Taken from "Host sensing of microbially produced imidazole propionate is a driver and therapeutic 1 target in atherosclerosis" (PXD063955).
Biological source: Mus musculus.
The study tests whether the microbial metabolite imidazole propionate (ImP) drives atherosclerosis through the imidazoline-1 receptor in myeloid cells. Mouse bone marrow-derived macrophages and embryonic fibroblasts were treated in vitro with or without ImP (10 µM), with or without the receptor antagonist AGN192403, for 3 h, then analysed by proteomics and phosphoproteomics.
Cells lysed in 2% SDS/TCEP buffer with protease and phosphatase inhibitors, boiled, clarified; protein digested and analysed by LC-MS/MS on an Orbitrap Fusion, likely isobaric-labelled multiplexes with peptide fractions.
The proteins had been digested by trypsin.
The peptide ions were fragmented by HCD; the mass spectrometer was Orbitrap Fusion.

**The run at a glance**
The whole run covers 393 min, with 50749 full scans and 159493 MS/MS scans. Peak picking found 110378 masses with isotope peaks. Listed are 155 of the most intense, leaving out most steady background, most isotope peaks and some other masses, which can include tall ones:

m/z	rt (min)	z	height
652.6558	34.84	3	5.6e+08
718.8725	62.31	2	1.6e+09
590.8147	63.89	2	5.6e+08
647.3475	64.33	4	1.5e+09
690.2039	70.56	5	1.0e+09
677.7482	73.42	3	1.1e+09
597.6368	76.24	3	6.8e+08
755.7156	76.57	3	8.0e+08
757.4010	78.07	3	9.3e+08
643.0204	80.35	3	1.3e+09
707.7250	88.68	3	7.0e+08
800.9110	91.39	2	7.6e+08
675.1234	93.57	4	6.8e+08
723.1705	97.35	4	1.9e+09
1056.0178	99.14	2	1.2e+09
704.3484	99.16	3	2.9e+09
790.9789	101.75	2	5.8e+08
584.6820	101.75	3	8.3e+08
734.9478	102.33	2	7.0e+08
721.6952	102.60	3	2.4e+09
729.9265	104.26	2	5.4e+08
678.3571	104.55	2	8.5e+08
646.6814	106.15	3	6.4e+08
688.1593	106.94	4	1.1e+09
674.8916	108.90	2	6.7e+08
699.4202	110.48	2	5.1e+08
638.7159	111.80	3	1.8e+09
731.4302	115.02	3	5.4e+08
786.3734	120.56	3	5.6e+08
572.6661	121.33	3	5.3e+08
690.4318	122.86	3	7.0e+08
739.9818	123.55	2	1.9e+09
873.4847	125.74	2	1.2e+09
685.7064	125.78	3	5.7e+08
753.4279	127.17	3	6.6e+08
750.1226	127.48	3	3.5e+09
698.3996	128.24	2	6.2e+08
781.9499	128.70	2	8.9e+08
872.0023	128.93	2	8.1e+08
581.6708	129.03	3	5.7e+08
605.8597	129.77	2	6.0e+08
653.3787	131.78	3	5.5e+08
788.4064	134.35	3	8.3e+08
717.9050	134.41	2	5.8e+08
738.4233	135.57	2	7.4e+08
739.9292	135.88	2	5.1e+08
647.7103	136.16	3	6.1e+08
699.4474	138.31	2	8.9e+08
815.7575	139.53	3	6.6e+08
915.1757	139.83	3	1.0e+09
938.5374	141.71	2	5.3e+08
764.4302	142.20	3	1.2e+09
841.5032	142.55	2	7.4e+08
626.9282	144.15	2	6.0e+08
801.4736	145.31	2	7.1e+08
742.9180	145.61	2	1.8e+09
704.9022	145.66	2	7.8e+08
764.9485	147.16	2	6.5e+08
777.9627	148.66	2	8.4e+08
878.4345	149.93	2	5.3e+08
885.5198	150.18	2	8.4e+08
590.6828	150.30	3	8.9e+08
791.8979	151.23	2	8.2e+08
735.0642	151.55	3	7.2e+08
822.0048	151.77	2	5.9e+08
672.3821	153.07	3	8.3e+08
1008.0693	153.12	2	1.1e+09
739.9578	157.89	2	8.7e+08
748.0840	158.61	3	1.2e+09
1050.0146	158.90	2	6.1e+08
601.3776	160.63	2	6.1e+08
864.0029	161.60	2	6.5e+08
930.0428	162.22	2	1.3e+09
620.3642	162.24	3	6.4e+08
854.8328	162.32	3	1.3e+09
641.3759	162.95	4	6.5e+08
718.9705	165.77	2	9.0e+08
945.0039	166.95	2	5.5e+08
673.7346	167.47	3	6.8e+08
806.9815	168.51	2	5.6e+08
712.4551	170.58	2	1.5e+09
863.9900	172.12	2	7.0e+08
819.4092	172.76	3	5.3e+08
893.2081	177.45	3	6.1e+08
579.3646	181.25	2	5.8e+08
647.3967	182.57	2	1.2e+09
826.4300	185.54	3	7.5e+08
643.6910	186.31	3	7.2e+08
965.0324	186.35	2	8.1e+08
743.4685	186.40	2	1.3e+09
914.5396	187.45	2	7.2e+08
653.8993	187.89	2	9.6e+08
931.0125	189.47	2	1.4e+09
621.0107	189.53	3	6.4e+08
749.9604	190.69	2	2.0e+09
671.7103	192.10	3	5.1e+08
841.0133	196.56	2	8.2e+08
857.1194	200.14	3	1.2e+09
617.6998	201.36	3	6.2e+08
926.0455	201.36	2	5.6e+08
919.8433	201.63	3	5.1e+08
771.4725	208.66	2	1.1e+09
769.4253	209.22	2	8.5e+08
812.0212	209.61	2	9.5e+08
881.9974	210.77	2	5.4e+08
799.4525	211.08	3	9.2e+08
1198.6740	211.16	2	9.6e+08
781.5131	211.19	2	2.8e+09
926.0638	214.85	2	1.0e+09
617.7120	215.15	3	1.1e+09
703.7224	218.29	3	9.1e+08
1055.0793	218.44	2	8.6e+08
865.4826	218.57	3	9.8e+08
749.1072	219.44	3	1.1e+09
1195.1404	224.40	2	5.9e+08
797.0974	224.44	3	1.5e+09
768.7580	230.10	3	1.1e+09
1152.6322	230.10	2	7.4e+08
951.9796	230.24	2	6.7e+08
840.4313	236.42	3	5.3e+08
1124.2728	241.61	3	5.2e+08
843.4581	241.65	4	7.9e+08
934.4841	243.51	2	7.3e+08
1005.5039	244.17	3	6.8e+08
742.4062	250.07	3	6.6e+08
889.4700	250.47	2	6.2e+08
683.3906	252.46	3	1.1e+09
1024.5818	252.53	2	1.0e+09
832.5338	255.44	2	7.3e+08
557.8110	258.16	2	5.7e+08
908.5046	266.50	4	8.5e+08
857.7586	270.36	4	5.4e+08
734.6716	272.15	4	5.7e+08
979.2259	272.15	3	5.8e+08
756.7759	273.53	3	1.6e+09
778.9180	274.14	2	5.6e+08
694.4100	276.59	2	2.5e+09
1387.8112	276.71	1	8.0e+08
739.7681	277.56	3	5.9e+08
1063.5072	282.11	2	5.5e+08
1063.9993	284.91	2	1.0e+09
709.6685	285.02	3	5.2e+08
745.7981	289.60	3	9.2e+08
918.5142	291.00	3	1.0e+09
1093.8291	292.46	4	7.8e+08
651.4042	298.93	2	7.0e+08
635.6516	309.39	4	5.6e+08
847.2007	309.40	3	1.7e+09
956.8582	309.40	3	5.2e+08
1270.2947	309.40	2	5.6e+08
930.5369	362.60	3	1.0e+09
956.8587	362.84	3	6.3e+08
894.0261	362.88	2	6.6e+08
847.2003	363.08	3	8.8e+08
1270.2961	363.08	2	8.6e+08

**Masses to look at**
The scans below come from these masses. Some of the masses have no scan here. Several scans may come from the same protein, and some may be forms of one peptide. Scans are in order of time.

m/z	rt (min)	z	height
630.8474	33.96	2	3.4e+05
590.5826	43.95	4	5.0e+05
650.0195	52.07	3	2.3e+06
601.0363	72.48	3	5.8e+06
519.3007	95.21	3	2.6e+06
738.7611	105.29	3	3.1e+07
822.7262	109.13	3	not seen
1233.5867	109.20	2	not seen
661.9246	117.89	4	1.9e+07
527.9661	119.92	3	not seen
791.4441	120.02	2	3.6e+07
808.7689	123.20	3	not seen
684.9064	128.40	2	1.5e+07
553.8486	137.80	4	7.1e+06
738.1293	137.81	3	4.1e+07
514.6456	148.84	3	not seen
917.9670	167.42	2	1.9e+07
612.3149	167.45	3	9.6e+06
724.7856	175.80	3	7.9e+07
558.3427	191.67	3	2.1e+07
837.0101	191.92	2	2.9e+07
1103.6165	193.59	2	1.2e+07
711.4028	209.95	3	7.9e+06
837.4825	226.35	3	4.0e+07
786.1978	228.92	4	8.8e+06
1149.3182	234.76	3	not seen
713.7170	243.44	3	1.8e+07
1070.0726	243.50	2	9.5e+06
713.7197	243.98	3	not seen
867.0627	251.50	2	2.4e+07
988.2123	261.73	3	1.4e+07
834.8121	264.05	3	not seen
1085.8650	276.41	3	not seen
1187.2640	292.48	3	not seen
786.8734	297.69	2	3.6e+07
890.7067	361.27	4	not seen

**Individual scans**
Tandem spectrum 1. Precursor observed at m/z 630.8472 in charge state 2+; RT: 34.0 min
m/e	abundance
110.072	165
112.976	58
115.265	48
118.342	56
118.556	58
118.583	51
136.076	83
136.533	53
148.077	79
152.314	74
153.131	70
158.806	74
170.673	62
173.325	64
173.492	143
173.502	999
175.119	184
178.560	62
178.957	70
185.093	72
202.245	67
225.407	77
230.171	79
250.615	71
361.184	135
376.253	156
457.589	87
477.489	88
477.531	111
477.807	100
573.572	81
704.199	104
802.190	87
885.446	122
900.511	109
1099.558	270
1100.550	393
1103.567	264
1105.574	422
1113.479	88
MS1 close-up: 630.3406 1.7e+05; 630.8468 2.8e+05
Peak labels:
* 175.119 = y1
* 361.184 = y3
* 885.446 = y9
* 376.253 = b1
* 900.511 = b7
Best match: [TMTpro]-AGPALGEGER, probability 45%
Protein: Serrate RNA effector molecule homolog (Srrt, Q99MR6), if the peptide is right

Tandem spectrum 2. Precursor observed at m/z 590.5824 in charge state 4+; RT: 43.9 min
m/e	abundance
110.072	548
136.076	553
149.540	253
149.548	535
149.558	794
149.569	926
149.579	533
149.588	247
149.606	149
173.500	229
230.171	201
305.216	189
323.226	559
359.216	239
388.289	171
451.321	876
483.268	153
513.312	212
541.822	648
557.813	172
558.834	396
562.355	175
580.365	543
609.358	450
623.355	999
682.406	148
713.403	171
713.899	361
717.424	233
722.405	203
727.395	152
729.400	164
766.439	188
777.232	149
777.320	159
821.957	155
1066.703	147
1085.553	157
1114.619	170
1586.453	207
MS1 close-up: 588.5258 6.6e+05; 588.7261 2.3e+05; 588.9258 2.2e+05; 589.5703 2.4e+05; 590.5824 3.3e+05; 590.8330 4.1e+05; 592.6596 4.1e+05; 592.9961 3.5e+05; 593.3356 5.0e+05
Peak labels: none made
Best match: no confident match

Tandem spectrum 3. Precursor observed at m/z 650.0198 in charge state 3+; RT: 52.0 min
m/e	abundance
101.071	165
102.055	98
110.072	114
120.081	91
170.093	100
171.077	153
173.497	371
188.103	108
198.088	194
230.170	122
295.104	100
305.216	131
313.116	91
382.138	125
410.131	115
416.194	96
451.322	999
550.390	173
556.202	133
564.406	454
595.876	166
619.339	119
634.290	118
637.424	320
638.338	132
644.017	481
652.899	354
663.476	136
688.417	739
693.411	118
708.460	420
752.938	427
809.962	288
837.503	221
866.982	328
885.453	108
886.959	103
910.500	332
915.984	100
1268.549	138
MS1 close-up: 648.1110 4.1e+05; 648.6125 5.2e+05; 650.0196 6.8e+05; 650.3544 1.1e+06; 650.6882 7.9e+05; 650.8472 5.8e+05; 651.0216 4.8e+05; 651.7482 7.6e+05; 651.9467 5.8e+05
Peak labels:
* 451.322 = y1
* 564.406 = y2
* 663.476 = y3
* 595.876 = y7^2
* 652.899 = y8^2
* 688.417 = y9^2
* 752.938 = y10^2
* 809.962 = y11^2
* 866.982 = y12^2
* 910.500 = y13^2
* 198.088 = b2-H2O
* 313.116 = b3-NH3
* 556.202 = b5-NH3
* 1268.549 = b11-NH3
* 634.290 = b11-H2O^2
* 101.071 = a1
* 188.103 = a2
* 644.017 = prec-H2O^3
* 102.055 = imm E
* 305.216 = tag ion
Best match: QSNNEANLREEVLK[TMTpro], probability 99%
Protein: Programmed cell death 6-interacting protein (Pdcd6ip, Q9WU78)

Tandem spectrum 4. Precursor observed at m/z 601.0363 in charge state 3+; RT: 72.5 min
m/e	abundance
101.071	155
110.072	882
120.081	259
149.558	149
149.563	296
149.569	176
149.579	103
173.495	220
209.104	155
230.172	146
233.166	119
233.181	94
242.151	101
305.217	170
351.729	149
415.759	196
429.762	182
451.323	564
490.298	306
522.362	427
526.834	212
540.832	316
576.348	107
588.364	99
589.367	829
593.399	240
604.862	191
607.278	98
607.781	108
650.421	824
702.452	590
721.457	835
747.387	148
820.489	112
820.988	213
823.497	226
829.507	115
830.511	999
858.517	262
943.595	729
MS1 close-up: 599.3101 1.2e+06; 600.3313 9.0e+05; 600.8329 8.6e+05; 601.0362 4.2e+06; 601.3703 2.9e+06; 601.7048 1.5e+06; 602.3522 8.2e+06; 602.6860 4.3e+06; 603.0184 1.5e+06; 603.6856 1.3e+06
Peak labels:
* 451.323 = y1
* 522.362 = y2
* 593.399 = y3
* 650.421 = y4
* 721.457 = y5
* 858.517 = y6
* 429.762 = y6^2
* 490.298 = b2
* 589.367 = b3
* 702.452 = b4
* 830.511 = b5
* 943.595 = b6
* 540.832 = b7^2
* 576.348 = b8^2
* 604.862 = b9^2
* 209.104 = int. HA
* 242.151 = int. LQ
* 101.071 = imm Q
* 110.072 = imm H
* 305.217 = tag ion
Best match: [TMTpro]-GQVLQLHAGAAK[TMTpro], probability 99%
Protein: Peroxisomal 2,4-dienoyl-CoA reductase [(3E)-enoyl-CoA-producing] (Decr2, Q9WV68)

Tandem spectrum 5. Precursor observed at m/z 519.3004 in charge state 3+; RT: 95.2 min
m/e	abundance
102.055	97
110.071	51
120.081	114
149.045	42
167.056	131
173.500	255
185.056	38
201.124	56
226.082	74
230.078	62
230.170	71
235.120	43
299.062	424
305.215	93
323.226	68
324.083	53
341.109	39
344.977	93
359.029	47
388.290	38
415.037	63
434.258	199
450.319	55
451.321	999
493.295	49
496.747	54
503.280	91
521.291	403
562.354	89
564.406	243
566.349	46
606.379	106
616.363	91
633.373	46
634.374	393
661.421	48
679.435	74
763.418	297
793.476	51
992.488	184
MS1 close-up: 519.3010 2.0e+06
Peak labels:
* 451.321 = y1
* 564.406 = y2
* 679.435 = y3
* 793.476 = y4
* 434.258 = b1
* 521.291 = b2
* 634.374 = b3
* 763.418 = b4
* 992.488 = b6
* 661.421 = y3-H2O
* 503.280 = b2-H2O
* 616.363 = b3-H2O
* 493.295 = a2
* 606.379 = a3
* 201.124 = int. SL
* 230.078 = int. ND
* 102.055 = imm E
* 305.215 = tag ion
Best match: [TMTpro]-ESLENDLK[TMTpro], probability 99%
Protein: Programmed cell death 6-interacting protein (Pdcd6ip, Q9WU78)

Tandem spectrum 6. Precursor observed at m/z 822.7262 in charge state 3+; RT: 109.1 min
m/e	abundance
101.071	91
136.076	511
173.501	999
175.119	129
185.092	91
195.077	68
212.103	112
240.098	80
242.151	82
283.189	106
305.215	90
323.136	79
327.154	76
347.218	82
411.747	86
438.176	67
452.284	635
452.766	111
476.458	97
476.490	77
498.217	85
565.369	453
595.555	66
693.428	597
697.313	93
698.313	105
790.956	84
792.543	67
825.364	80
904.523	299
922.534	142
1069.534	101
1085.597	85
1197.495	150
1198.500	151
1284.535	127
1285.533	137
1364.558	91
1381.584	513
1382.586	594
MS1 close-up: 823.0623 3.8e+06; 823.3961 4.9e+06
Peak labels:
* 175.119 = y1
* 498.217 = y3
* 697.313 = y5
* 825.364 = y6
* 1197.495 = y10
* 1284.535 = y11
* 1381.584 = y12
* 452.284 = b1
* 565.369 = b2
* 693.428 = b3
* 922.534 = b5
* 1085.597 = b6
* 1364.558 = y12-NH3
* 904.523 = b5-H2O
* 185.092 = int. PS
* 242.151 = int. IQ
* 101.071 = imm Q
* 136.076 = imm Y
* 305.215 = tag ion
* 1198.500 = y10 13C
* 1285.533 = y11 13C
* 1382.586 = y12 13C
Best match: [TMTpro]-FIQQTYPSGGEEQAQYC[Carbamidomethyl]R, probability 99%
Protein: Programmed cell death 6-interacting protein (Pdcd6ip, Q9WU78)

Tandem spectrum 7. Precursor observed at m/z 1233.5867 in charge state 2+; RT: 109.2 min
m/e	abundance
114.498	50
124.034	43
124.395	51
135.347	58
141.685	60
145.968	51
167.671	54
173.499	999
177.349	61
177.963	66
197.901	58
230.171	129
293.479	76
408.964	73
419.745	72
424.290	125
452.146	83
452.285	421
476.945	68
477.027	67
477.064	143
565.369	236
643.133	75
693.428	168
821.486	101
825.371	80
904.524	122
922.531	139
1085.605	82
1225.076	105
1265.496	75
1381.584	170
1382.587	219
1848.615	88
The same neutral mass as scan 6, in a different charge state and at about the same time. The peaks in common include scan 6's b1, b2, b3, b5, b6, y6 and y12.
Peak labels:
* 825.371 = y6
* 1381.584 = y12
* 452.285 = b1
* 565.369 = b2
* 693.428 = b3
* 821.486 = b4
* 922.531 = b5
* 1085.605 = b6
* 904.524 = b5-H2O
* 424.290 = a1
* 1225.076 = prec-NH3^2
* 1382.587 = y12 13C
Best match: [TMTpro]-FIQQTYPSGGEEQAQYC[Carbamidomethyl]R, probability 90%
Protein: Programmed cell death 6-interacting protein (Pdcd6ip, Q9WU78)

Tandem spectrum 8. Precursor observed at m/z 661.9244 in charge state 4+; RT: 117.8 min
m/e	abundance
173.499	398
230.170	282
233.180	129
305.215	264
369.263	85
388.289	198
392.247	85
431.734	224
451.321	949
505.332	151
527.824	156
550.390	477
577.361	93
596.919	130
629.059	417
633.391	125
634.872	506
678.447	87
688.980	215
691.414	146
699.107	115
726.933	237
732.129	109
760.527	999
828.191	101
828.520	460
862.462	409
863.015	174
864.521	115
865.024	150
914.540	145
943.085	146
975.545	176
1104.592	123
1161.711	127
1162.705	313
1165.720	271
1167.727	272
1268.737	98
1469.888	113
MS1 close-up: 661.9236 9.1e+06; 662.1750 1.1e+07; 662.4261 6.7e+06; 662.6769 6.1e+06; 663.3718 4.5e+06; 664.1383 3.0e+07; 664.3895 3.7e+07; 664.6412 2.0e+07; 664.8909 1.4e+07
Peak labels:
* 451.321 = y1
* 550.390 = y2
* 760.527 = y4
* 596.919 = y5^2
* 688.980 = y7^2
* 369.263 = b1^2
* 527.824 = b4^2
* 577.361 = b5^2
* 1268.737 = b6
* 634.872 = b6^2
* 691.414 = b7^2
* 726.933 = b8^2
* 943.085 = b9^2
* 629.059 = b9^3
* 699.107 = b11^3
* 732.129 = b12^3
* 305.215 = tag ion
Best match: [TMTpro]-K[TMTpro]TSEVDLAK[TMTpro]PLVK[TMTpro], probability 99%
Protein: Programmed cell death 6-interacting protein (Pdcd6ip, Q9WU78)
Probable second peptide in the scan: [TMTpro]-SLQNDLEAEQVK[TMTpro]/3 at m/z 661.37, with b2 505.332, b3 633.391, y3 678.447, b5 862.462, b6 975.545, b7 1104.592

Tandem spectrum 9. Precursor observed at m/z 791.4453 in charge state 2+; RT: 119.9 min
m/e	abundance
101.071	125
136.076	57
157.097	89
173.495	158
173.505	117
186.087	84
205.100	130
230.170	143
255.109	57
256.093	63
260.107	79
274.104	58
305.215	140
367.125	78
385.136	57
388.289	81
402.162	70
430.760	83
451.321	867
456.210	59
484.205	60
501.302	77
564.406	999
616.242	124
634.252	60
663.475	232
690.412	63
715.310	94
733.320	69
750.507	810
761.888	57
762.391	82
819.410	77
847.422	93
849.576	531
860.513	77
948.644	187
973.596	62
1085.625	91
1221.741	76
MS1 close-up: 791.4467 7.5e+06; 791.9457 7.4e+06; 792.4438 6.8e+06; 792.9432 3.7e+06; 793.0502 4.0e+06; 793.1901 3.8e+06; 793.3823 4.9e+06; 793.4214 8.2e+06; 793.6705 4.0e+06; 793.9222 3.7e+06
Peak labels:
* 451.321 = y1
* 564.406 = y2
* 663.475 = y3
* 750.507 = y4
* 849.576 = y5
* 948.644 = y6
* 1221.741 = y9
* 634.252 = b6
* 733.320 = b7
* 616.242 = b6-H2O
* 715.310 = b7-H2O
* 205.100 = a2
* 186.087 = int. QG
* 256.093 = int. GSE-H2O
* 260.107 = int. MQ
* 274.104 = int. GSE
* 402.162 = int. QGSE
* 101.071 = imm Q
* 305.215 = tag ion
Best match: TMQGSEVVSVLK[TMTpro], probability 99%
Protein: Programmed cell death 6-interacting protein (Pdcd6ip, Q9WU78)

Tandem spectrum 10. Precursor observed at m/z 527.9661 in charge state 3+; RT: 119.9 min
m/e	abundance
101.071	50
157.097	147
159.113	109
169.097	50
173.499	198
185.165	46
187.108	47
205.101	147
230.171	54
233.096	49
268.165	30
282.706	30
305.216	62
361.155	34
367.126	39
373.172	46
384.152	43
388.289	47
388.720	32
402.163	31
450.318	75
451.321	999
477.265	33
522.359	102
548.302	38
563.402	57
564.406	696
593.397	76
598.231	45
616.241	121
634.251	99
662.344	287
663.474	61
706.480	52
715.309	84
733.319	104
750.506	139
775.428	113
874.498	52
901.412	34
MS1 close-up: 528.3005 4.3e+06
The same neutral mass as scan 9, at another charge and at about the same time. Recurring here: that scan's b6, b7, y1, y2, y3 and y4.
Peak labels:
* 451.321 = y1
* 564.406 = y2
* 282.706 = y2^2
* 663.474 = y3
* 750.506 = y4
* 233.096 = b2
* 361.155 = b3
* 634.251 = b6
* 733.319 = b7
* 616.241 = b6-H2O
* 715.309 = b7-H2O
* 901.412 = b9-H2O
* 205.101 = a2
* 159.113 = int. VS-CO
* 169.097 = int. VS-H2O
* 187.108 = int. VS
* 373.172 = int. GSEV
* 402.163 = int. QGSE
* 101.071 = imm Q
* 305.216 = tag ion
Best match: TMQGSEVVSVLK[TMTpro], probability 99%
Protein: Programmed cell death 6-interacting protein (Pdcd6ip, Q9WU78)

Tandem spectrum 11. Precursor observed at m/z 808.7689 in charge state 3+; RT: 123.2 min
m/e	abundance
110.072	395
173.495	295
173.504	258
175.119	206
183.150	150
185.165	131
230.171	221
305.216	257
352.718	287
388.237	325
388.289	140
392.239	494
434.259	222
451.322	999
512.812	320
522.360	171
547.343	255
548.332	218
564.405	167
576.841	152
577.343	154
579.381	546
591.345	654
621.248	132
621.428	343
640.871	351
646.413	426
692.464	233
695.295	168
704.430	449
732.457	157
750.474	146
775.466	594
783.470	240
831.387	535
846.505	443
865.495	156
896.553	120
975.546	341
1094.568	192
Peak labels:
* 451.322 = y1
* 564.405 = y2
* 621.428 = y3
* 750.474 = y4
* 865.495 = y5
* 1094.568 = y7
* 591.345 = b3
* 704.430 = b4
* 775.466 = b5
* 846.505 = b6
* 975.546 = b7
* 732.457 = y4-H2O
* 305.216 = tag ion
Best match: [TMTpro]-ASQIAAEQNLDNDEGLK[TMTpro], probability 99%
Protein: Programmed cell death 6-interacting protein (Pdcd6ip, Q9WU78)

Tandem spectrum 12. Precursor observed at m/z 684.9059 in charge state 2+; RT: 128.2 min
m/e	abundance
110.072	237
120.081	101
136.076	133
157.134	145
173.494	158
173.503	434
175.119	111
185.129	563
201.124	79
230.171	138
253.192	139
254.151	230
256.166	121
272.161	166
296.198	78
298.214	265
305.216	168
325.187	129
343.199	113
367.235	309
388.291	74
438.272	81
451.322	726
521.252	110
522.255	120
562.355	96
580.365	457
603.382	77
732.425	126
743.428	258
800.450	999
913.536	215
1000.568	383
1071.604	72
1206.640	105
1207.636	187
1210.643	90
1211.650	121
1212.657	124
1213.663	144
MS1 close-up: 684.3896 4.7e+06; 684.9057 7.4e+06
Peak labels:
* 451.322 = y1
* 580.365 = y2
* 743.428 = y3
* 800.450 = y4
* 913.536 = y5
* 1000.568 = y6
* 1071.604 = y7
* 185.129 = b2
* 298.214 = b3
* 562.355 = y2-H2O
* 438.272 = b5-H2O
* 157.134 = a2
* 201.124 = int. SL
* 254.151 = int. LAS-H2O
* 256.166 = int. ALA
* 272.161 = int. LAS
* 343.199 = int. ALAS
* 136.076 = imm Y
* 305.216 = tag ion
Best match: LALASLGYEK[TMTpro], probability 99%
Protein: Programmed cell death 6-interacting protein (Pdcd6ip, Q9WU78)

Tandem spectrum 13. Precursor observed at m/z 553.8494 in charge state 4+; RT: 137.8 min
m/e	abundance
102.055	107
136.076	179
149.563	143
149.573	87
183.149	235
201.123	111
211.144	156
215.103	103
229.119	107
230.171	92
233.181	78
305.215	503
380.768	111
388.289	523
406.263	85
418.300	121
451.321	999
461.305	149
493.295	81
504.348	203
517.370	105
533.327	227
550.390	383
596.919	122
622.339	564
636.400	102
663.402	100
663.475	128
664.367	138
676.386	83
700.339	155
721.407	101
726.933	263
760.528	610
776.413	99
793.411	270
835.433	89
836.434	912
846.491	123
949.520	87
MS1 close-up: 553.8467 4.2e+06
Compared with scan 8, this peptide measures about 432.30 Da lighter. Shared peaks include that scan's y1, y2, y4 and y5^2. Moved by the same mass, divided by the ion's charge: that scan's b6 to 836.434 (b5 here), b9^2 to 726.933 (b8^2 here).
Peak labels:
* 451.321 = y1
* 550.390 = y2
* 663.475 = y3
* 760.528 = y4
* 380.768 = y4^2
* 596.919 = y5^2
* 406.263 = b1
* 493.295 = b2
* 622.339 = b3
* 721.407 = b4
* 836.434 = b5
* 949.520 = b6
* 726.933 = b8^2
* 183.149 = int. PL-CO
* 201.123 = int. EV-CO
* 211.144 = int. PL
* 215.103 = int. VD
* 229.119 = int. EV
* 504.348 = int. AK[TMTpro]
* 102.055 = imm E
* 305.215 = tag ion
Best match: [TMTpro]-TSEVDLAK[TMTpro]PLVK[TMTpro], probability 99%
Protein: Programmed cell death 6-interacting protein (Pdcd6ip, Q9WU78)

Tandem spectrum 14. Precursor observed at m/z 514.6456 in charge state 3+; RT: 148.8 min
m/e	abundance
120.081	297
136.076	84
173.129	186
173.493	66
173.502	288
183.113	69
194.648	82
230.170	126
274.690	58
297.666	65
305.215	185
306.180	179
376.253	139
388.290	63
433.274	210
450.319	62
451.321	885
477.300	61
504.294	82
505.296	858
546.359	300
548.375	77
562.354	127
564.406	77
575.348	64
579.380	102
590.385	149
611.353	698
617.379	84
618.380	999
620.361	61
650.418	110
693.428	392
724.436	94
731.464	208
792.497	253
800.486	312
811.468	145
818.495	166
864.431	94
Peak labels:
* 451.321 = y1
* 611.353 = y2
* 306.180 = y2^2
* 724.436 = y3
* 811.468 = y4
* 376.253 = b1
* 505.296 = b2
* 618.380 = b3
* 731.464 = b4
* 818.495 = b5
* 297.666 = y2-NH3^2
* 800.486 = b5-H2O
* 477.300 = a2
* 590.385 = a3
* 305.215 = tag ion
Best match: [TMTpro]-AEIISLC[Carbamidomethyl]K[TMTpro], probability 99%
Protein: Serrate RNA effector molecule homolog (Srrt, Q99MR6)

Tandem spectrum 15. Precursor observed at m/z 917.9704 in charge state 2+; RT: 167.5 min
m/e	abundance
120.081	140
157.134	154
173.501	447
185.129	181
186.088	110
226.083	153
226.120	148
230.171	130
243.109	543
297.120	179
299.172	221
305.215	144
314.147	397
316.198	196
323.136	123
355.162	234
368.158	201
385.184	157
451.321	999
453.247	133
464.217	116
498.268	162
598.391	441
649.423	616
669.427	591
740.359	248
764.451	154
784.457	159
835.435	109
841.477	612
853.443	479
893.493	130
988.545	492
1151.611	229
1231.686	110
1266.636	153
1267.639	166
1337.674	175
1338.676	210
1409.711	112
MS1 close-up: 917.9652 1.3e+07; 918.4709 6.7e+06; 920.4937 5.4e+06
Peak labels:
* 451.321 = y1
* 598.391 = y2
* 669.427 = y3
* 784.457 = y4
* 841.477 = y5
* 988.545 = y6
* 1151.611 = y7
* 1266.636 = y8
* 1337.674 = y9
* 185.129 = b2
* 299.172 = b3
* 498.268 = b5
* 157.134 = a2
* 186.088 = int. AN
* 243.109 = int. NQ
* 314.147 = int. ANQ
* 385.184 = int. ANQA
* 120.081 = imm F
* 305.215 = tag ion
* 1267.639 = y8 13C
* 1338.676 = y9 13C
Best match: LANQAADYFGDAFK[TMTpro], probability 99%
Protein: Programmed cell death 6-interacting protein (Pdcd6ip, Q9WU78)

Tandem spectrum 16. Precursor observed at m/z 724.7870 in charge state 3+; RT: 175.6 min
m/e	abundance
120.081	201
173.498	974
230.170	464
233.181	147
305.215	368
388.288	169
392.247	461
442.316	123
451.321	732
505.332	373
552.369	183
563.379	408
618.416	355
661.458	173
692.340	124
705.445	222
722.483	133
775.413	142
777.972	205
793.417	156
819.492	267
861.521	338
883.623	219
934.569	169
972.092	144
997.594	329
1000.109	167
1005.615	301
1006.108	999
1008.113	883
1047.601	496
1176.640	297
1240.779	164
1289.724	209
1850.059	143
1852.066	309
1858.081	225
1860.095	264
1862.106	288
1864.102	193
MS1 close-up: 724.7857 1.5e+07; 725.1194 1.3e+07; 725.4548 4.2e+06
Peak labels:
* 451.321 = y1
* 883.623 = y2
* 442.316 = y2^2
* 563.379 = y4^2
* 1240.779 = y5
* 777.972 = y8^2
* 392.247 = b1
* 505.332 = b2
* 618.416 = b3
* 705.445 = b4
* 819.492 = b5
* 1047.601 = b7
* 1176.640 = b8
* 1289.724 = b9
* 861.521 = b10^2
* 305.215 = tag ion
Best match: [TMTpro]-SLLSNLDEIK[TMTpro]K[TMTpro], probability 99%
Protein: Programmed cell death 6-interacting protein (Pdcd6ip, Q9WU78)

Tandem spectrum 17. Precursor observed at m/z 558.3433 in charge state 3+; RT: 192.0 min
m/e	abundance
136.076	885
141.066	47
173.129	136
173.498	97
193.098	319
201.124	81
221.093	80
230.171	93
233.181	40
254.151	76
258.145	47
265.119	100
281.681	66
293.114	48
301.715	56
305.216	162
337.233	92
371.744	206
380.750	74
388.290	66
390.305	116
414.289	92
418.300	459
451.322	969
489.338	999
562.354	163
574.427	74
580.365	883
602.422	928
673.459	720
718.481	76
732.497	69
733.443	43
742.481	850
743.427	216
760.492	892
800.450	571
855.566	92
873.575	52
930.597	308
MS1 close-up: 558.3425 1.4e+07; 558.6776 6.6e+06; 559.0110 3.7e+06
Compared with scan 12, this peptide measures about 304.21 Da heavier. The peaks in common include that scan's y1, y2, y3 and y4. Moved by the same mass: scan 12's b2 to 489.338, b3 to 602.422.
Peak labels:
* 451.322 = y1
* 580.365 = y2
* 743.427 = y3
* 800.450 = y4
* 418.300 = b1
* 489.338 = b2
* 602.422 = b3
* 673.459 = b4
* 760.492 = b5
* 873.575 = b6
* 930.597 = b7
* 562.354 = y2-H2O
* 281.681 = y2-H2O^2
* 742.481 = b5-H2O
* 855.566 = b6-H2O
* 390.305 = a1
* 574.427 = a3
* 732.497 = a5
* 173.129 = int. SL-CO
* 193.098 = int. GY-CO
* 201.124 = int. SL
* 221.093 = int. GY
* 258.145 = int. SLG
* 265.119 = int. YE-CO
* 293.114 = int. YE
* 136.076 = imm Y
* 305.216 = tag ion
Best match: [TMTpro]-LALASLGYEK[TMTpro], probability 99%
Protein: Programmed cell death 6-interacting protein (Pdcd6ip, Q9WU78)

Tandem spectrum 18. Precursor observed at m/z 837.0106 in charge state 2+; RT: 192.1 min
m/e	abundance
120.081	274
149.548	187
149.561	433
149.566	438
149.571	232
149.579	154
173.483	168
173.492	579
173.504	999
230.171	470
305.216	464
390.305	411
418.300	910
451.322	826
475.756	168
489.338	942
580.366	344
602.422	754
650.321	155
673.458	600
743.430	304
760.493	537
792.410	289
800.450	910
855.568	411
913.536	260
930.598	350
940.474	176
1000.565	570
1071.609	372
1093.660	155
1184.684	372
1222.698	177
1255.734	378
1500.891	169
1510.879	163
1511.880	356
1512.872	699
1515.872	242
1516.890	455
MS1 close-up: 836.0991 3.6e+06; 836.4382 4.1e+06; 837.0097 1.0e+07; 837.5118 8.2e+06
The same neutral mass as scan 17, in a different charge state and at about the same time. The peaks in common include scan 17's b3, b4, b5, b7, y1, y2, y3 and y4.
Peak labels:
* 451.322 = y1
* 580.366 = y2
* 743.430 = y3
* 800.450 = y4
* 913.536 = y5
* 1000.565 = y6
* 1071.609 = y7
* 1184.684 = y8
* 1255.734 = y9
* 418.300 = b1
* 489.338 = b2
* 602.422 = b3
* 673.458 = b4
* 760.493 = b5
* 930.598 = b7
* 1093.660 = b8
* 1222.698 = b9
* 855.568 = b6-H2O
* 390.305 = a1
* 305.216 = tag ion
Best match: [TMTpro]-LALASLGYEK[TMTpro], probability 99%
Protein: Programmed cell death 6-interacting protein (Pdcd6ip, Q9WU78)

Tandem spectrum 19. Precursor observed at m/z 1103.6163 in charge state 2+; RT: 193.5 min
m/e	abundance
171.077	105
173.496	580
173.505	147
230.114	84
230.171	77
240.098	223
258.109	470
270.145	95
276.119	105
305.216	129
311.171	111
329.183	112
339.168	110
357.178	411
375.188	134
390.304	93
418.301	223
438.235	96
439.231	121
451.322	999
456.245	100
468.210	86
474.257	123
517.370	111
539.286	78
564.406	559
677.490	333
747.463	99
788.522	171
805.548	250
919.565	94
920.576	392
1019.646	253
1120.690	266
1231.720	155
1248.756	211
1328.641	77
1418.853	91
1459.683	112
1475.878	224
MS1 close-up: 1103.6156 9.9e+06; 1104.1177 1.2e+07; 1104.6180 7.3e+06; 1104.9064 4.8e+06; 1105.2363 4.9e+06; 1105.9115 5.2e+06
Peak labels:
* 451.322 = y1
* 564.406 = y2
* 677.490 = y3
* 805.548 = y4
* 920.576 = y5
* 1019.646 = y6
* 1120.690 = y7
* 1248.756 = y8
* 1418.853 = y10
* 1475.878 = y11
* 276.119 = b3
* 375.188 = b4
* 474.257 = b5
* 788.522 = y4-NH3
* 1231.720 = y8-NH3
* 171.077 = b2-H2O
* 258.109 = b3-H2O
* 357.178 = b4-H2O
* 456.245 = b5-H2O
* 230.114 = int. QT
* 311.171 = int. QTV-H2O
* 329.183 = int. QTV
* 305.216 = tag ion
Best match: STSVVEQGGIQTVDQLIK[TMTpro], probability 99%
Protein: Programmed cell death 6-interacting protein (Pdcd6ip, Q9WU78)

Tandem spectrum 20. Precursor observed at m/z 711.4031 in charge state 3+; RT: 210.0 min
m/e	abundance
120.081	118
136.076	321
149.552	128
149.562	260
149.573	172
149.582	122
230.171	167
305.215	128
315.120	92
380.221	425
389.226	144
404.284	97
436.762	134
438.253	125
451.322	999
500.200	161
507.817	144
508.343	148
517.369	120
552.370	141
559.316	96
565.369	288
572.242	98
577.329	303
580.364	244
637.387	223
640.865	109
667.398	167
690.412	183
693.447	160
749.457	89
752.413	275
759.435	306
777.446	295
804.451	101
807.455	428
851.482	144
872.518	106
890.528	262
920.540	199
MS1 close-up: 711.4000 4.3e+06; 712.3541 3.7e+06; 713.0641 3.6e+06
Peak labels:
* 451.322 = y1
* 580.364 = y2
* 693.447 = y3
* 565.369 = b2
* 749.457 = b4
* 120.081 = imm F
* 305.215 = tag ion
Best match: [TMTpro]-FLPSC[Carbamidomethyl]GSSSVILEK[TMTpro], probability 90%
Protein: Sterile alpha motif domain-containing protein 9-like (Samd9l, Q69Z37)

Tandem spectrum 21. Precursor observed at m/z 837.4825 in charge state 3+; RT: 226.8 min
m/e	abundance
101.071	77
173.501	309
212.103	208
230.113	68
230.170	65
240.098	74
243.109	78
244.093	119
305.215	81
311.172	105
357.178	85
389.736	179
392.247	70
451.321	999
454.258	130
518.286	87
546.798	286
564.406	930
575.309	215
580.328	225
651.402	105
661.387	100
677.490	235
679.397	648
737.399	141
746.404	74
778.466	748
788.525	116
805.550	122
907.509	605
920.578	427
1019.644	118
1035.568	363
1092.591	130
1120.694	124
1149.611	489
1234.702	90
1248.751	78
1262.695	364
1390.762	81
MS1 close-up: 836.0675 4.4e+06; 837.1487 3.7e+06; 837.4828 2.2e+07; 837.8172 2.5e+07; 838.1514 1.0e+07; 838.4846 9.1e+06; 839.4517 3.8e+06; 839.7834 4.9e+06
Against scan 19, the neutral mass is about 304.21 Da heavier. Recurring here: scan 19's y1, y2, y3, y4, y5, y6, y7 and y8. Moved by the same mass: scan 19's b3 to 580.328, b4 to 679.397, b5 to 778.466.
Peak labels:
* 451.321 = y1
* 564.406 = y2
* 677.490 = y3
* 805.550 = y4
* 920.578 = y5
* 1019.644 = y6
* 1120.694 = y7
* 1248.751 = y8
* 392.247 = b1
* 580.328 = b3
* 679.397 = b4
* 778.466 = b5
* 907.509 = b6
* 1035.568 = b7
* 1092.591 = b8
* 1149.611 = b9
* 1262.695 = b10
* 1390.762 = b11
* 788.525 = y4-NH3
* 661.387 = b4-H2O
* 651.402 = a4
* 1234.702 = a10
* 212.103 = int. QT-H2O
* 230.113 = int. QT
* 243.109 = int. QGG
* 244.093 = int. DQ
* 357.178 = int. VEQ
* 101.071 = imm Q
* 305.215 = tag ion
Best match: [TMTpro]-STSVVEQGGIQTVDQLIK[TMTpro], probability 99%
Protein: Programmed cell death 6-interacting protein (Pdcd6ip, Q9WU78)

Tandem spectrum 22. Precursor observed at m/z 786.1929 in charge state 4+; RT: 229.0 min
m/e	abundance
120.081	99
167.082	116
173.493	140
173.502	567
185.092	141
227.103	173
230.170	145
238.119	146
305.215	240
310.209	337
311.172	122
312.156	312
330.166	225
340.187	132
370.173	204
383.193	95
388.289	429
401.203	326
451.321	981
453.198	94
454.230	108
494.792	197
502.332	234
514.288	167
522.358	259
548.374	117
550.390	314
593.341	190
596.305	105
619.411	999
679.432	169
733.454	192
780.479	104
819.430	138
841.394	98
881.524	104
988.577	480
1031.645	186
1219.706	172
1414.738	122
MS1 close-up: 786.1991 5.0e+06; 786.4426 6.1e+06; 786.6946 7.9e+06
Peak labels:
* 451.321 = y1
* 522.358 = y2
* 619.411 = y3
* 310.209 = y3^2
* 733.454 = y4
* 988.577 = y7
* 494.792 = y7^2
* 330.166 = b3
* 401.203 = b4
* 514.288 = b5
* 1219.706 = b8
* 312.156 = b3-H2O
* 383.193 = b4-H2O
* 167.082 = int. PS-H2O
* 185.092 = int. PS
* 227.103 = int. PE
* 340.187 = int. PEL
* 370.173 = int. PSAN
* 453.198 = int. PEPE
* 454.230 = int. PELN
* 593.341 = int. C[Carbamidomethyl]K[TMTpro]
* 596.305 = int. PELNAA
* 305.215 = tag ion
Best match: DTIALLC[Carbamidomethyl]K[TMTpro]PEPELNAAIPSANPAK[TMTpro], probability 90%
Protein: Programmed cell death 6-interacting protein (Pdcd6ip, Q9WU78)

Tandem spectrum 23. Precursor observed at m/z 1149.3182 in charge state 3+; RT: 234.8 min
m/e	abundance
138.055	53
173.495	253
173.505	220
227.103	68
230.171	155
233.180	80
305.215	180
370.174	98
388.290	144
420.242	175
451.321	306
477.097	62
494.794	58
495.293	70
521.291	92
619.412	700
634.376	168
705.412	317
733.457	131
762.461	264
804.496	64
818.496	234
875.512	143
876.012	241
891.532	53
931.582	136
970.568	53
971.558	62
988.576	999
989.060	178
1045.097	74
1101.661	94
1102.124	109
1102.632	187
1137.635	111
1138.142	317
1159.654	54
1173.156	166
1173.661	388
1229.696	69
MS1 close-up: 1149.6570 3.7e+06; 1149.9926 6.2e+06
Against scan 22, this peptide measures about 304.19 Da heavier. The peaks in common include that scan's y1, y3, y4, y7 and y7^2. Moved by the same mass: scan 22's b5 to 818.496.
Peak labels:
* 451.321 = y1
* 619.412 = y3
* 733.457 = y4
* 804.496 = y5
* 891.532 = y6
* 988.576 = y7
* 494.794 = y7^2
* 1101.661 = y8
* 420.242 = b1
* 521.291 = b2
* 634.376 = b3
* 705.412 = b4
* 818.496 = b5
* 931.582 = b6
* 762.461 = b8^2
* 875.512 = b10^2
* 1045.097 = b13^2
* 1102.124 = b14^2
* 1137.635 = b15^2
* 1173.156 = b16^2
* 1229.696 = b17^2
* 970.568 = y7-H2O
* 971.558 = y7-NH3
* 227.103 = int. PE
* 370.174 = int. PSAN
* 305.215 = tag ion
* 495.293 = y7^2 13C
* 876.012 = b10^2 13C
* 1102.632 = b14^2 13C
* 1173.661 = b16^2 13C
Best match: [TMTpro]-DTIALLC[Carbamidomethyl]K[TMTpro]PEPELNAAIPSANPAK[TMTpro], probability 99%
Protein: Programmed cell death 6-interacting protein (Pdcd6ip, Q9WU78)

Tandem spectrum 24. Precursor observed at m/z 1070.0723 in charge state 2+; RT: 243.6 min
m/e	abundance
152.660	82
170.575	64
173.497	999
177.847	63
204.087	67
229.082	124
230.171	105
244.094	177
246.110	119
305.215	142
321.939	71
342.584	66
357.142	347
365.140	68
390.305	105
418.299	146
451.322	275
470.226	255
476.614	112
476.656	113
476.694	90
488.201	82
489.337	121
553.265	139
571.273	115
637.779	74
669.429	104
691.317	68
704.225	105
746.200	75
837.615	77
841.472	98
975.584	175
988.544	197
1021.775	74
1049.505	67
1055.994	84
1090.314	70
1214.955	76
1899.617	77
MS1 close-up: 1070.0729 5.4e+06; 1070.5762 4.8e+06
Compared with scan 15, the neutral mass is about 304.20 Da heavier. Recurring here: scan 15's y1, y3 and y5. Moved by the same mass: scan 15's b2 to 489.337.
Peak labels:
* 451.322 = y1
* 669.429 = y3
* 841.472 = y5
* 418.299 = b1
* 489.337 = b2
* 988.544 = b7
* 390.305 = a1
* 305.215 = tag ion
Best match: [TMTpro]-LANQAADYFGDAFK[TMTpro], probability 90%
Protein: Programmed cell death 6-interacting protein (Pdcd6ip, Q9WU78)

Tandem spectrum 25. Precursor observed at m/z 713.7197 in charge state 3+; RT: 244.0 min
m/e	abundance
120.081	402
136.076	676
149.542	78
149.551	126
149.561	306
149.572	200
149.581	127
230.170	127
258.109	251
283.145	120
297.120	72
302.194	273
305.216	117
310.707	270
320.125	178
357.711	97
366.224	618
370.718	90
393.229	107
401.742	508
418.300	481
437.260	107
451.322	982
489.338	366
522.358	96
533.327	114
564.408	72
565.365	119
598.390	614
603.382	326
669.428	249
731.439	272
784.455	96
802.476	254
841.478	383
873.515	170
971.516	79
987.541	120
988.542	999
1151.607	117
The same neutral mass as scan 24, at another charge and at about the same time. Shared peaks include scan 24's b1, b2, b7, y1, y3 and y5.
Peak labels:
* 451.322 = y1
* 598.390 = y2
* 669.428 = y3
* 784.455 = y4
* 841.478 = y5
* 418.300 = b1
* 489.338 = b2
* 603.382 = b3
* 731.439 = b4
* 802.476 = b5
* 873.515 = b6
* 988.542 = b7
* 1151.607 = b8
* 971.516 = b7-NH3
* 258.109 = int. AAD
* 320.125 = int. FGD
* 120.081 = imm F
* 136.076 = imm Y
* 305.216 = tag ion
Best match: [TMTpro]-LANQAADYFGDAFK[TMTpro], probability 99%
Protein: Programmed cell death 6-interacting protein (Pdcd6ip, Q9WU78)

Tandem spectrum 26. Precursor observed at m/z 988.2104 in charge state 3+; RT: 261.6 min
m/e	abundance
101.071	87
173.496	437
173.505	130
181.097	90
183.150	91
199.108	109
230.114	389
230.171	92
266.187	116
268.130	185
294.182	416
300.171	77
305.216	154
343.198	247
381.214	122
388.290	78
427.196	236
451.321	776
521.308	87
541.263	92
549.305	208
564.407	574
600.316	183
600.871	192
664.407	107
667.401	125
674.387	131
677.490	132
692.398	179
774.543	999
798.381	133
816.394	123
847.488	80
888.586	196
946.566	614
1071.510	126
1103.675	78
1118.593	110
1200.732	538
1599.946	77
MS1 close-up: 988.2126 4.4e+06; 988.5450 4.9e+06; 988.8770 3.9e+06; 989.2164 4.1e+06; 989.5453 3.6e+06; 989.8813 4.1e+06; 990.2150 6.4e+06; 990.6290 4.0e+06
Peak labels:
* 451.321 = y1
* 564.407 = y2
* 677.490 = y3
* 774.543 = y4
* 888.586 = y5
* 1103.675 = y7
* 1200.732 = y8
* 600.871 = y8^2
* 946.566 = y15^2
* 230.114 = b2
* 343.198 = b3
* 600.316 = b5
* 816.394 = b7
* 1071.510 = b10
* 798.381 = b7-H2O
* 181.097 = int. TP-H2O
* 199.108 = int. TP
* 294.182 = int. PPV
* 300.171 = int. LW
* 427.196 = int. PSQN
* 549.305 = int. PGTPPV
* 101.071 = imm Q
* 305.216 = tag ion
Best match: TQLWASEPGTPPVPTSLPSQNPILK[TMTpro], probability 99%
Protein: Serrate RNA effector molecule homolog (Srrt, Q99MR6)

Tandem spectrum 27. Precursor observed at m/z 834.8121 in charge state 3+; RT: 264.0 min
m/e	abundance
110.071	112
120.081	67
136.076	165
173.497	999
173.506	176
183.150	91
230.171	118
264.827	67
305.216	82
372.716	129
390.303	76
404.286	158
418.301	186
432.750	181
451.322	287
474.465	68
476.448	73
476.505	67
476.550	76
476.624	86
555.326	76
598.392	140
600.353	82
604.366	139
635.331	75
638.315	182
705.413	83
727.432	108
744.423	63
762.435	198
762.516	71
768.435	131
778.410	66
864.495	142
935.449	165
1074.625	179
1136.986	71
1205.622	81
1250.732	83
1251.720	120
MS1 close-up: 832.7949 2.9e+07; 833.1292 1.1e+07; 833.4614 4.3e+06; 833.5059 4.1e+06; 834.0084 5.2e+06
Peak labels:
* 451.322 = y1
* 598.392 = y2
* 727.432 = y3
* 864.495 = y4
* 432.750 = y4^2
* 1074.625 = y6
* 404.286 = b1
* 604.366 = b3
* 705.413 = b4
* 762.435 = b5
* 744.423 = b5-H2O
* 110.071 = imm H
* 120.081 = imm F
* 305.216 = tag ion
Best match: [TMTpro]-VAETGPLNLIDPIHEFK[TMTpro] via the M+1 peak, probability 98%
Protein: Sterile alpha motif domain-containing protein 9-like (Samd9l, Q69Z37)

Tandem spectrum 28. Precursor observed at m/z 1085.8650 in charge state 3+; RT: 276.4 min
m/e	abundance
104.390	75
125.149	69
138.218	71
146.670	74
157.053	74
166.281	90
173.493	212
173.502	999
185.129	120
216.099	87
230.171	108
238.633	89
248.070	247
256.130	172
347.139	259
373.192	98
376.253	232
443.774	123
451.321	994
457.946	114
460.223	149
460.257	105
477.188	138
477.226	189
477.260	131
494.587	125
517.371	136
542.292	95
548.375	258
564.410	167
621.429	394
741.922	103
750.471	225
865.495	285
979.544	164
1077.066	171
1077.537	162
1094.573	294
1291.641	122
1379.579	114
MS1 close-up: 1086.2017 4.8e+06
Against scan 11, this peptide measures about 831.29 Da heavier. Shared peaks include scan 11's y1, y2, y3, y4, y5 and y7.
Peak labels:
* 451.321 = y1
* 564.410 = y2
* 621.429 = y3
* 750.471 = y4
* 865.495 = y5
* 979.544 = y6
* 1094.573 = y7
* 248.070 = b2
* 347.139 = b3
* 460.223 = b4
* 1077.537 = y7-NH3
* 185.129 = int. AL
* 216.099 = int. SQ
* 373.192 = int. C[Carbamidomethyl]VL
Best match: SC[Carbamidomethyl]VLFNC[Carbamidomethyl]AALASQIAAEQNLDNDEGLK[TMTpro], probability 90%
Protein: Programmed cell death 6-interacting protein (Pdcd6ip, Q9WU78)

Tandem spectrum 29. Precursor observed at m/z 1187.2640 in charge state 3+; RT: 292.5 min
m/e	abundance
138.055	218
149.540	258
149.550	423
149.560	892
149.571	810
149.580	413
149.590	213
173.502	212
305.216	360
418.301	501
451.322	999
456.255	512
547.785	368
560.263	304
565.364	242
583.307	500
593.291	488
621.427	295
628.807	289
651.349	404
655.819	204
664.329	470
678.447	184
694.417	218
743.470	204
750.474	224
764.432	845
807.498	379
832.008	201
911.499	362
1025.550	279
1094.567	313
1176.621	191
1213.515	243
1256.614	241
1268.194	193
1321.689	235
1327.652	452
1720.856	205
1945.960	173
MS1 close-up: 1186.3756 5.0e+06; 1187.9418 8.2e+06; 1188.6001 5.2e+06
Against scan 28, this peptide measures about 304.20 Da heavier. The peaks in common include that scan's y1, y3, y4 and y7. Moved by the same mass: scan 28's b3 to 651.349, b4 to 764.432.
Peak labels:
* 451.322 = y1
* 621.427 = y3
* 750.474 = y4
* 1094.567 = y7
* 547.785 = y7^2
* 1321.689 = y9
* 1720.856 = y13
* 651.349 = b3
* 764.432 = b4
* 911.499 = b5
* 1025.550 = b6
* 1256.614 = b8
* 1327.652 = b9
* 305.216 = tag ion
Best match: [TMTpro]-SC[Carbamidomethyl]VLFNC[Carbamidomethyl]AALASQIAAEQNLDNDEGLK[TMTpro], probability 90%
Protein: Programmed cell death 6-interacting protein (Pdcd6ip, Q9WU78)

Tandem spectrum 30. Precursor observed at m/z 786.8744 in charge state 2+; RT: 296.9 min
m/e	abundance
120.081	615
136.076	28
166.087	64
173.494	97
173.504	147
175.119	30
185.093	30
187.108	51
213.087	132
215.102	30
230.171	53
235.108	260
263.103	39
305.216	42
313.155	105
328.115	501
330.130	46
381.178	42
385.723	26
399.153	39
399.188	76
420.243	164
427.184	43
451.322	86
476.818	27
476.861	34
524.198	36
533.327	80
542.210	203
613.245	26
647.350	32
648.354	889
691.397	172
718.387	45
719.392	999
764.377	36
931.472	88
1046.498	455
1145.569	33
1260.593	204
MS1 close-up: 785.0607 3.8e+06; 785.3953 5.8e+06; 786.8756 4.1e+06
Peak labels:
* 166.087 = y1
* 313.155 = y2
* 420.243 = b1
* 533.327 = b2
* 648.354 = b3
* 719.392 = b4
* 931.472 = b6
* 1046.498 = b7
* 1145.569 = b8
* 1260.593 = b9
* 691.397 = a4
* 185.093 = int. PD-CO
* 187.108 = int. DV-CO
* 213.087 = int. PD
* 215.102 = int. DV
* 235.108 = int. DF-CO
* 263.103 = int. DF
* 328.115 = int. PDD
* 330.130 = int. DDV
* 399.153 = int. DAPD
* 427.184 = int. PDDV
* 542.210 = int. PDDVD
* 120.081 = imm F
* 305.216 = tag ion
Best match: [TMTpro]-DLDAPDDVDFF, probability 99%
Protein: Serrate RNA effector molecule homolog (Srrt, Q99MR6)

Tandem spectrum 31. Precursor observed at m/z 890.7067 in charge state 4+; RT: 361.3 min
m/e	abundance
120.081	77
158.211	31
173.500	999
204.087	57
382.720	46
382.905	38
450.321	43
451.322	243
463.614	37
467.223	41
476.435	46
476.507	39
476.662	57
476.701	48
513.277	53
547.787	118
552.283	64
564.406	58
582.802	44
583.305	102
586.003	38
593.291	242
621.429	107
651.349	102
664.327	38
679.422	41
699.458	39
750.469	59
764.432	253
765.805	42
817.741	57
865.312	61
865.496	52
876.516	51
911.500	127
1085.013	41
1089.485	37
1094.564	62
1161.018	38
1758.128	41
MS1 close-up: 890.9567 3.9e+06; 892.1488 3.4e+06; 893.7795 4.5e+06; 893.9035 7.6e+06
The same neutral mass as scan 29, at another charge, but 69 min later. Shared peaks include that scan's b3, b4, b5, y1, y3, y4, y7 and y7^2.
Peak labels:
* 451.322 = y1
* 564.406 = y2
* 621.429 = y3
* 750.469 = y4
* 865.496 = y5
* 1094.564 = y7
* 547.787 = y7^2
* 552.283 = b2
* 651.349 = b3
* 764.432 = b4
* 911.500 = b5
* 120.081 = imm F
Best match: [TMTpro]-SC[Carbamidomethyl]VLFNC[Carbamidomethyl]AALASQIAAEQNLDNDEGLK[TMTpro], probability 90%
Protein: Programmed cell death 6-interacting protein (Pdcd6ip, Q9WU78)

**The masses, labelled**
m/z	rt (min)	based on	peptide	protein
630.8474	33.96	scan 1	[TMTpro]-AGPALGEGER (only a guess)	Srrt, if the peptide is right
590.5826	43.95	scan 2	unknown	-
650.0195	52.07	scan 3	QSNNEANLREEVLK[TMTpro]	Pdcd6ip
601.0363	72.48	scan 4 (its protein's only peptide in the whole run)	[TMTpro]-GQVLQLHAGAAK[TMTpro]	Decr2 (rests on one peptide)
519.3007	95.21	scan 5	[TMTpro]-ESLENDLK[TMTpro]	Pdcd6ip
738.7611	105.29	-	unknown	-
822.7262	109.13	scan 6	[TMTpro]-FIQQTYPSGGEEQAQYC[Carbamidomethyl]R	Pdcd6ip
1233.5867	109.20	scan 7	[TMTpro]-FIQQTYPSGGEEQAQYC[Carbamidomethyl]R	Pdcd6ip
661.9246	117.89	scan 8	[TMTpro]-K[TMTpro]TSEVDLAK[TMTpro]PLVK[TMTpro]	Pdcd6ip
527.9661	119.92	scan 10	TMQGSEVVSVLK[TMTpro]	Pdcd6ip
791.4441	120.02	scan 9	TMQGSEVVSVLK[TMTpro]	Pdcd6ip
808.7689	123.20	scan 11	[TMTpro]-ASQIAAEQNLDNDEGLK[TMTpro]	Pdcd6ip
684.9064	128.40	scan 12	LALASLGYEK[TMTpro]	Pdcd6ip
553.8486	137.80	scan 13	[TMTpro]-TSEVDLAK[TMTpro]PLVK[TMTpro]	Pdcd6ip
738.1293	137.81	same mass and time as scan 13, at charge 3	[TMTpro]-TSEVDLAK[TMTpro]PLVK[TMTpro]	Pdcd6ip
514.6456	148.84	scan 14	[TMTpro]-AEIISLC[Carbamidomethyl]K[TMTpro]	Srrt
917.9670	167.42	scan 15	LANQAADYFGDAFK[TMTpro]	Pdcd6ip
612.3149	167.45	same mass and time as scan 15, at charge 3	LANQAADYFGDAFK[TMTpro]	Pdcd6ip
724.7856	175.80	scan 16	[TMTpro]-SLLSNLDEIK[TMTpro]K[TMTpro]	Pdcd6ip
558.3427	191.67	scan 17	[TMTpro]-LALASLGYEK[TMTpro]	Pdcd6ip
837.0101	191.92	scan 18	[TMTpro]-LALASLGYEK[TMTpro]	Pdcd6ip
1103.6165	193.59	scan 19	STSVVEQGGIQTVDQLIK[TMTpro]	Pdcd6ip
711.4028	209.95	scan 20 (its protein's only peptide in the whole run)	[TMTpro]-FLPSC[Carbamidomethyl]GSSSVILEK[TMTpro]	Samd9l (rests on one peptide)
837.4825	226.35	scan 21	[TMTpro]-STSVVEQGGIQTVDQLIK[TMTpro]	Pdcd6ip
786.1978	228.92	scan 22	DTIALLC[Carbamidomethyl]K[TMTpro]PEPELNAAIPSANPAK[TMTpro]	Pdcd6ip
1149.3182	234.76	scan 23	[TMTpro]-DTIALLC[Carbamidomethyl]K[TMTpro]PEPELNAAIPSANPAK[TMTpro]	Pdcd6ip
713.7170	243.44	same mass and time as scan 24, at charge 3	[TMTpro]-LANQAADYFGDAFK[TMTpro]	Pdcd6ip
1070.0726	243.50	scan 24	[TMTpro]-LANQAADYFGDAFK[TMTpro]	Pdcd6ip
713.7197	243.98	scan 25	[TMTpro]-LANQAADYFGDAFK[TMTpro]	Pdcd6ip
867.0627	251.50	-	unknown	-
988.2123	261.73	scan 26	TQLWASEPGTPPVPTSLPSQNPILK[TMTpro]	Srrt
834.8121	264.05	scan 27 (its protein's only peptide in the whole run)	[TMTpro]-VAETGPLNLIDPIHEFK[TMTpro] via the M+1 peak	Samd9l (rests on one peptide)
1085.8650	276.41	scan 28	SC[Carbamidomethyl]VLFNC[Carbamidomethyl]AALASQIAAEQNLDNDEGLK[TMTpro]	Pdcd6ip
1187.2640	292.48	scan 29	[TMTpro]-SC[Carbamidomethyl]VLFNC[Carbamidomethyl]AALASQIAAEQNLDNDEGLK[TMTpro]	Pdcd6ip
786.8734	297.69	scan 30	[TMTpro]-DLDAPDDVDFF	Srrt
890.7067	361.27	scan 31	[TMTpro]-SC[Carbamidomethyl]VLFNC[Carbamidomethyl]AALASQIAAEQNLDNDEGLK[TMTpro]	Pdcd6ip

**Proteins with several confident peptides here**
- Scans 3, 5, 6, 7, 8, 9, 10, 11, 12, 13, 15, 16, 17, 18, 19, 21, 22, 23, 24, 25, 28, 29 and 31: 13 peptides of Programmed cell death 6-interacting protein (Pdcd6ip, Q9WU78). These scans cover residues 11-41, 111-147, 216-229, 421-438, 518-564, 567-574 and 641-654 of its 869 residues.
- Scans 14, 26 and 30: 3 peptides of Serrate RNA effector molecule homolog (Srrt, Q99MR6). These scans cover residues 434-441, 534-558 and 865-875 of its 875 residues. Scan 1 may belong here too.
- Scans 20 and 27: 2 peptides of Sterile alpha motif domain-containing protein 9-like (Samd9l, Q69Z37). These scans cover residues 180-196 and 625-638 of its 1561 residues.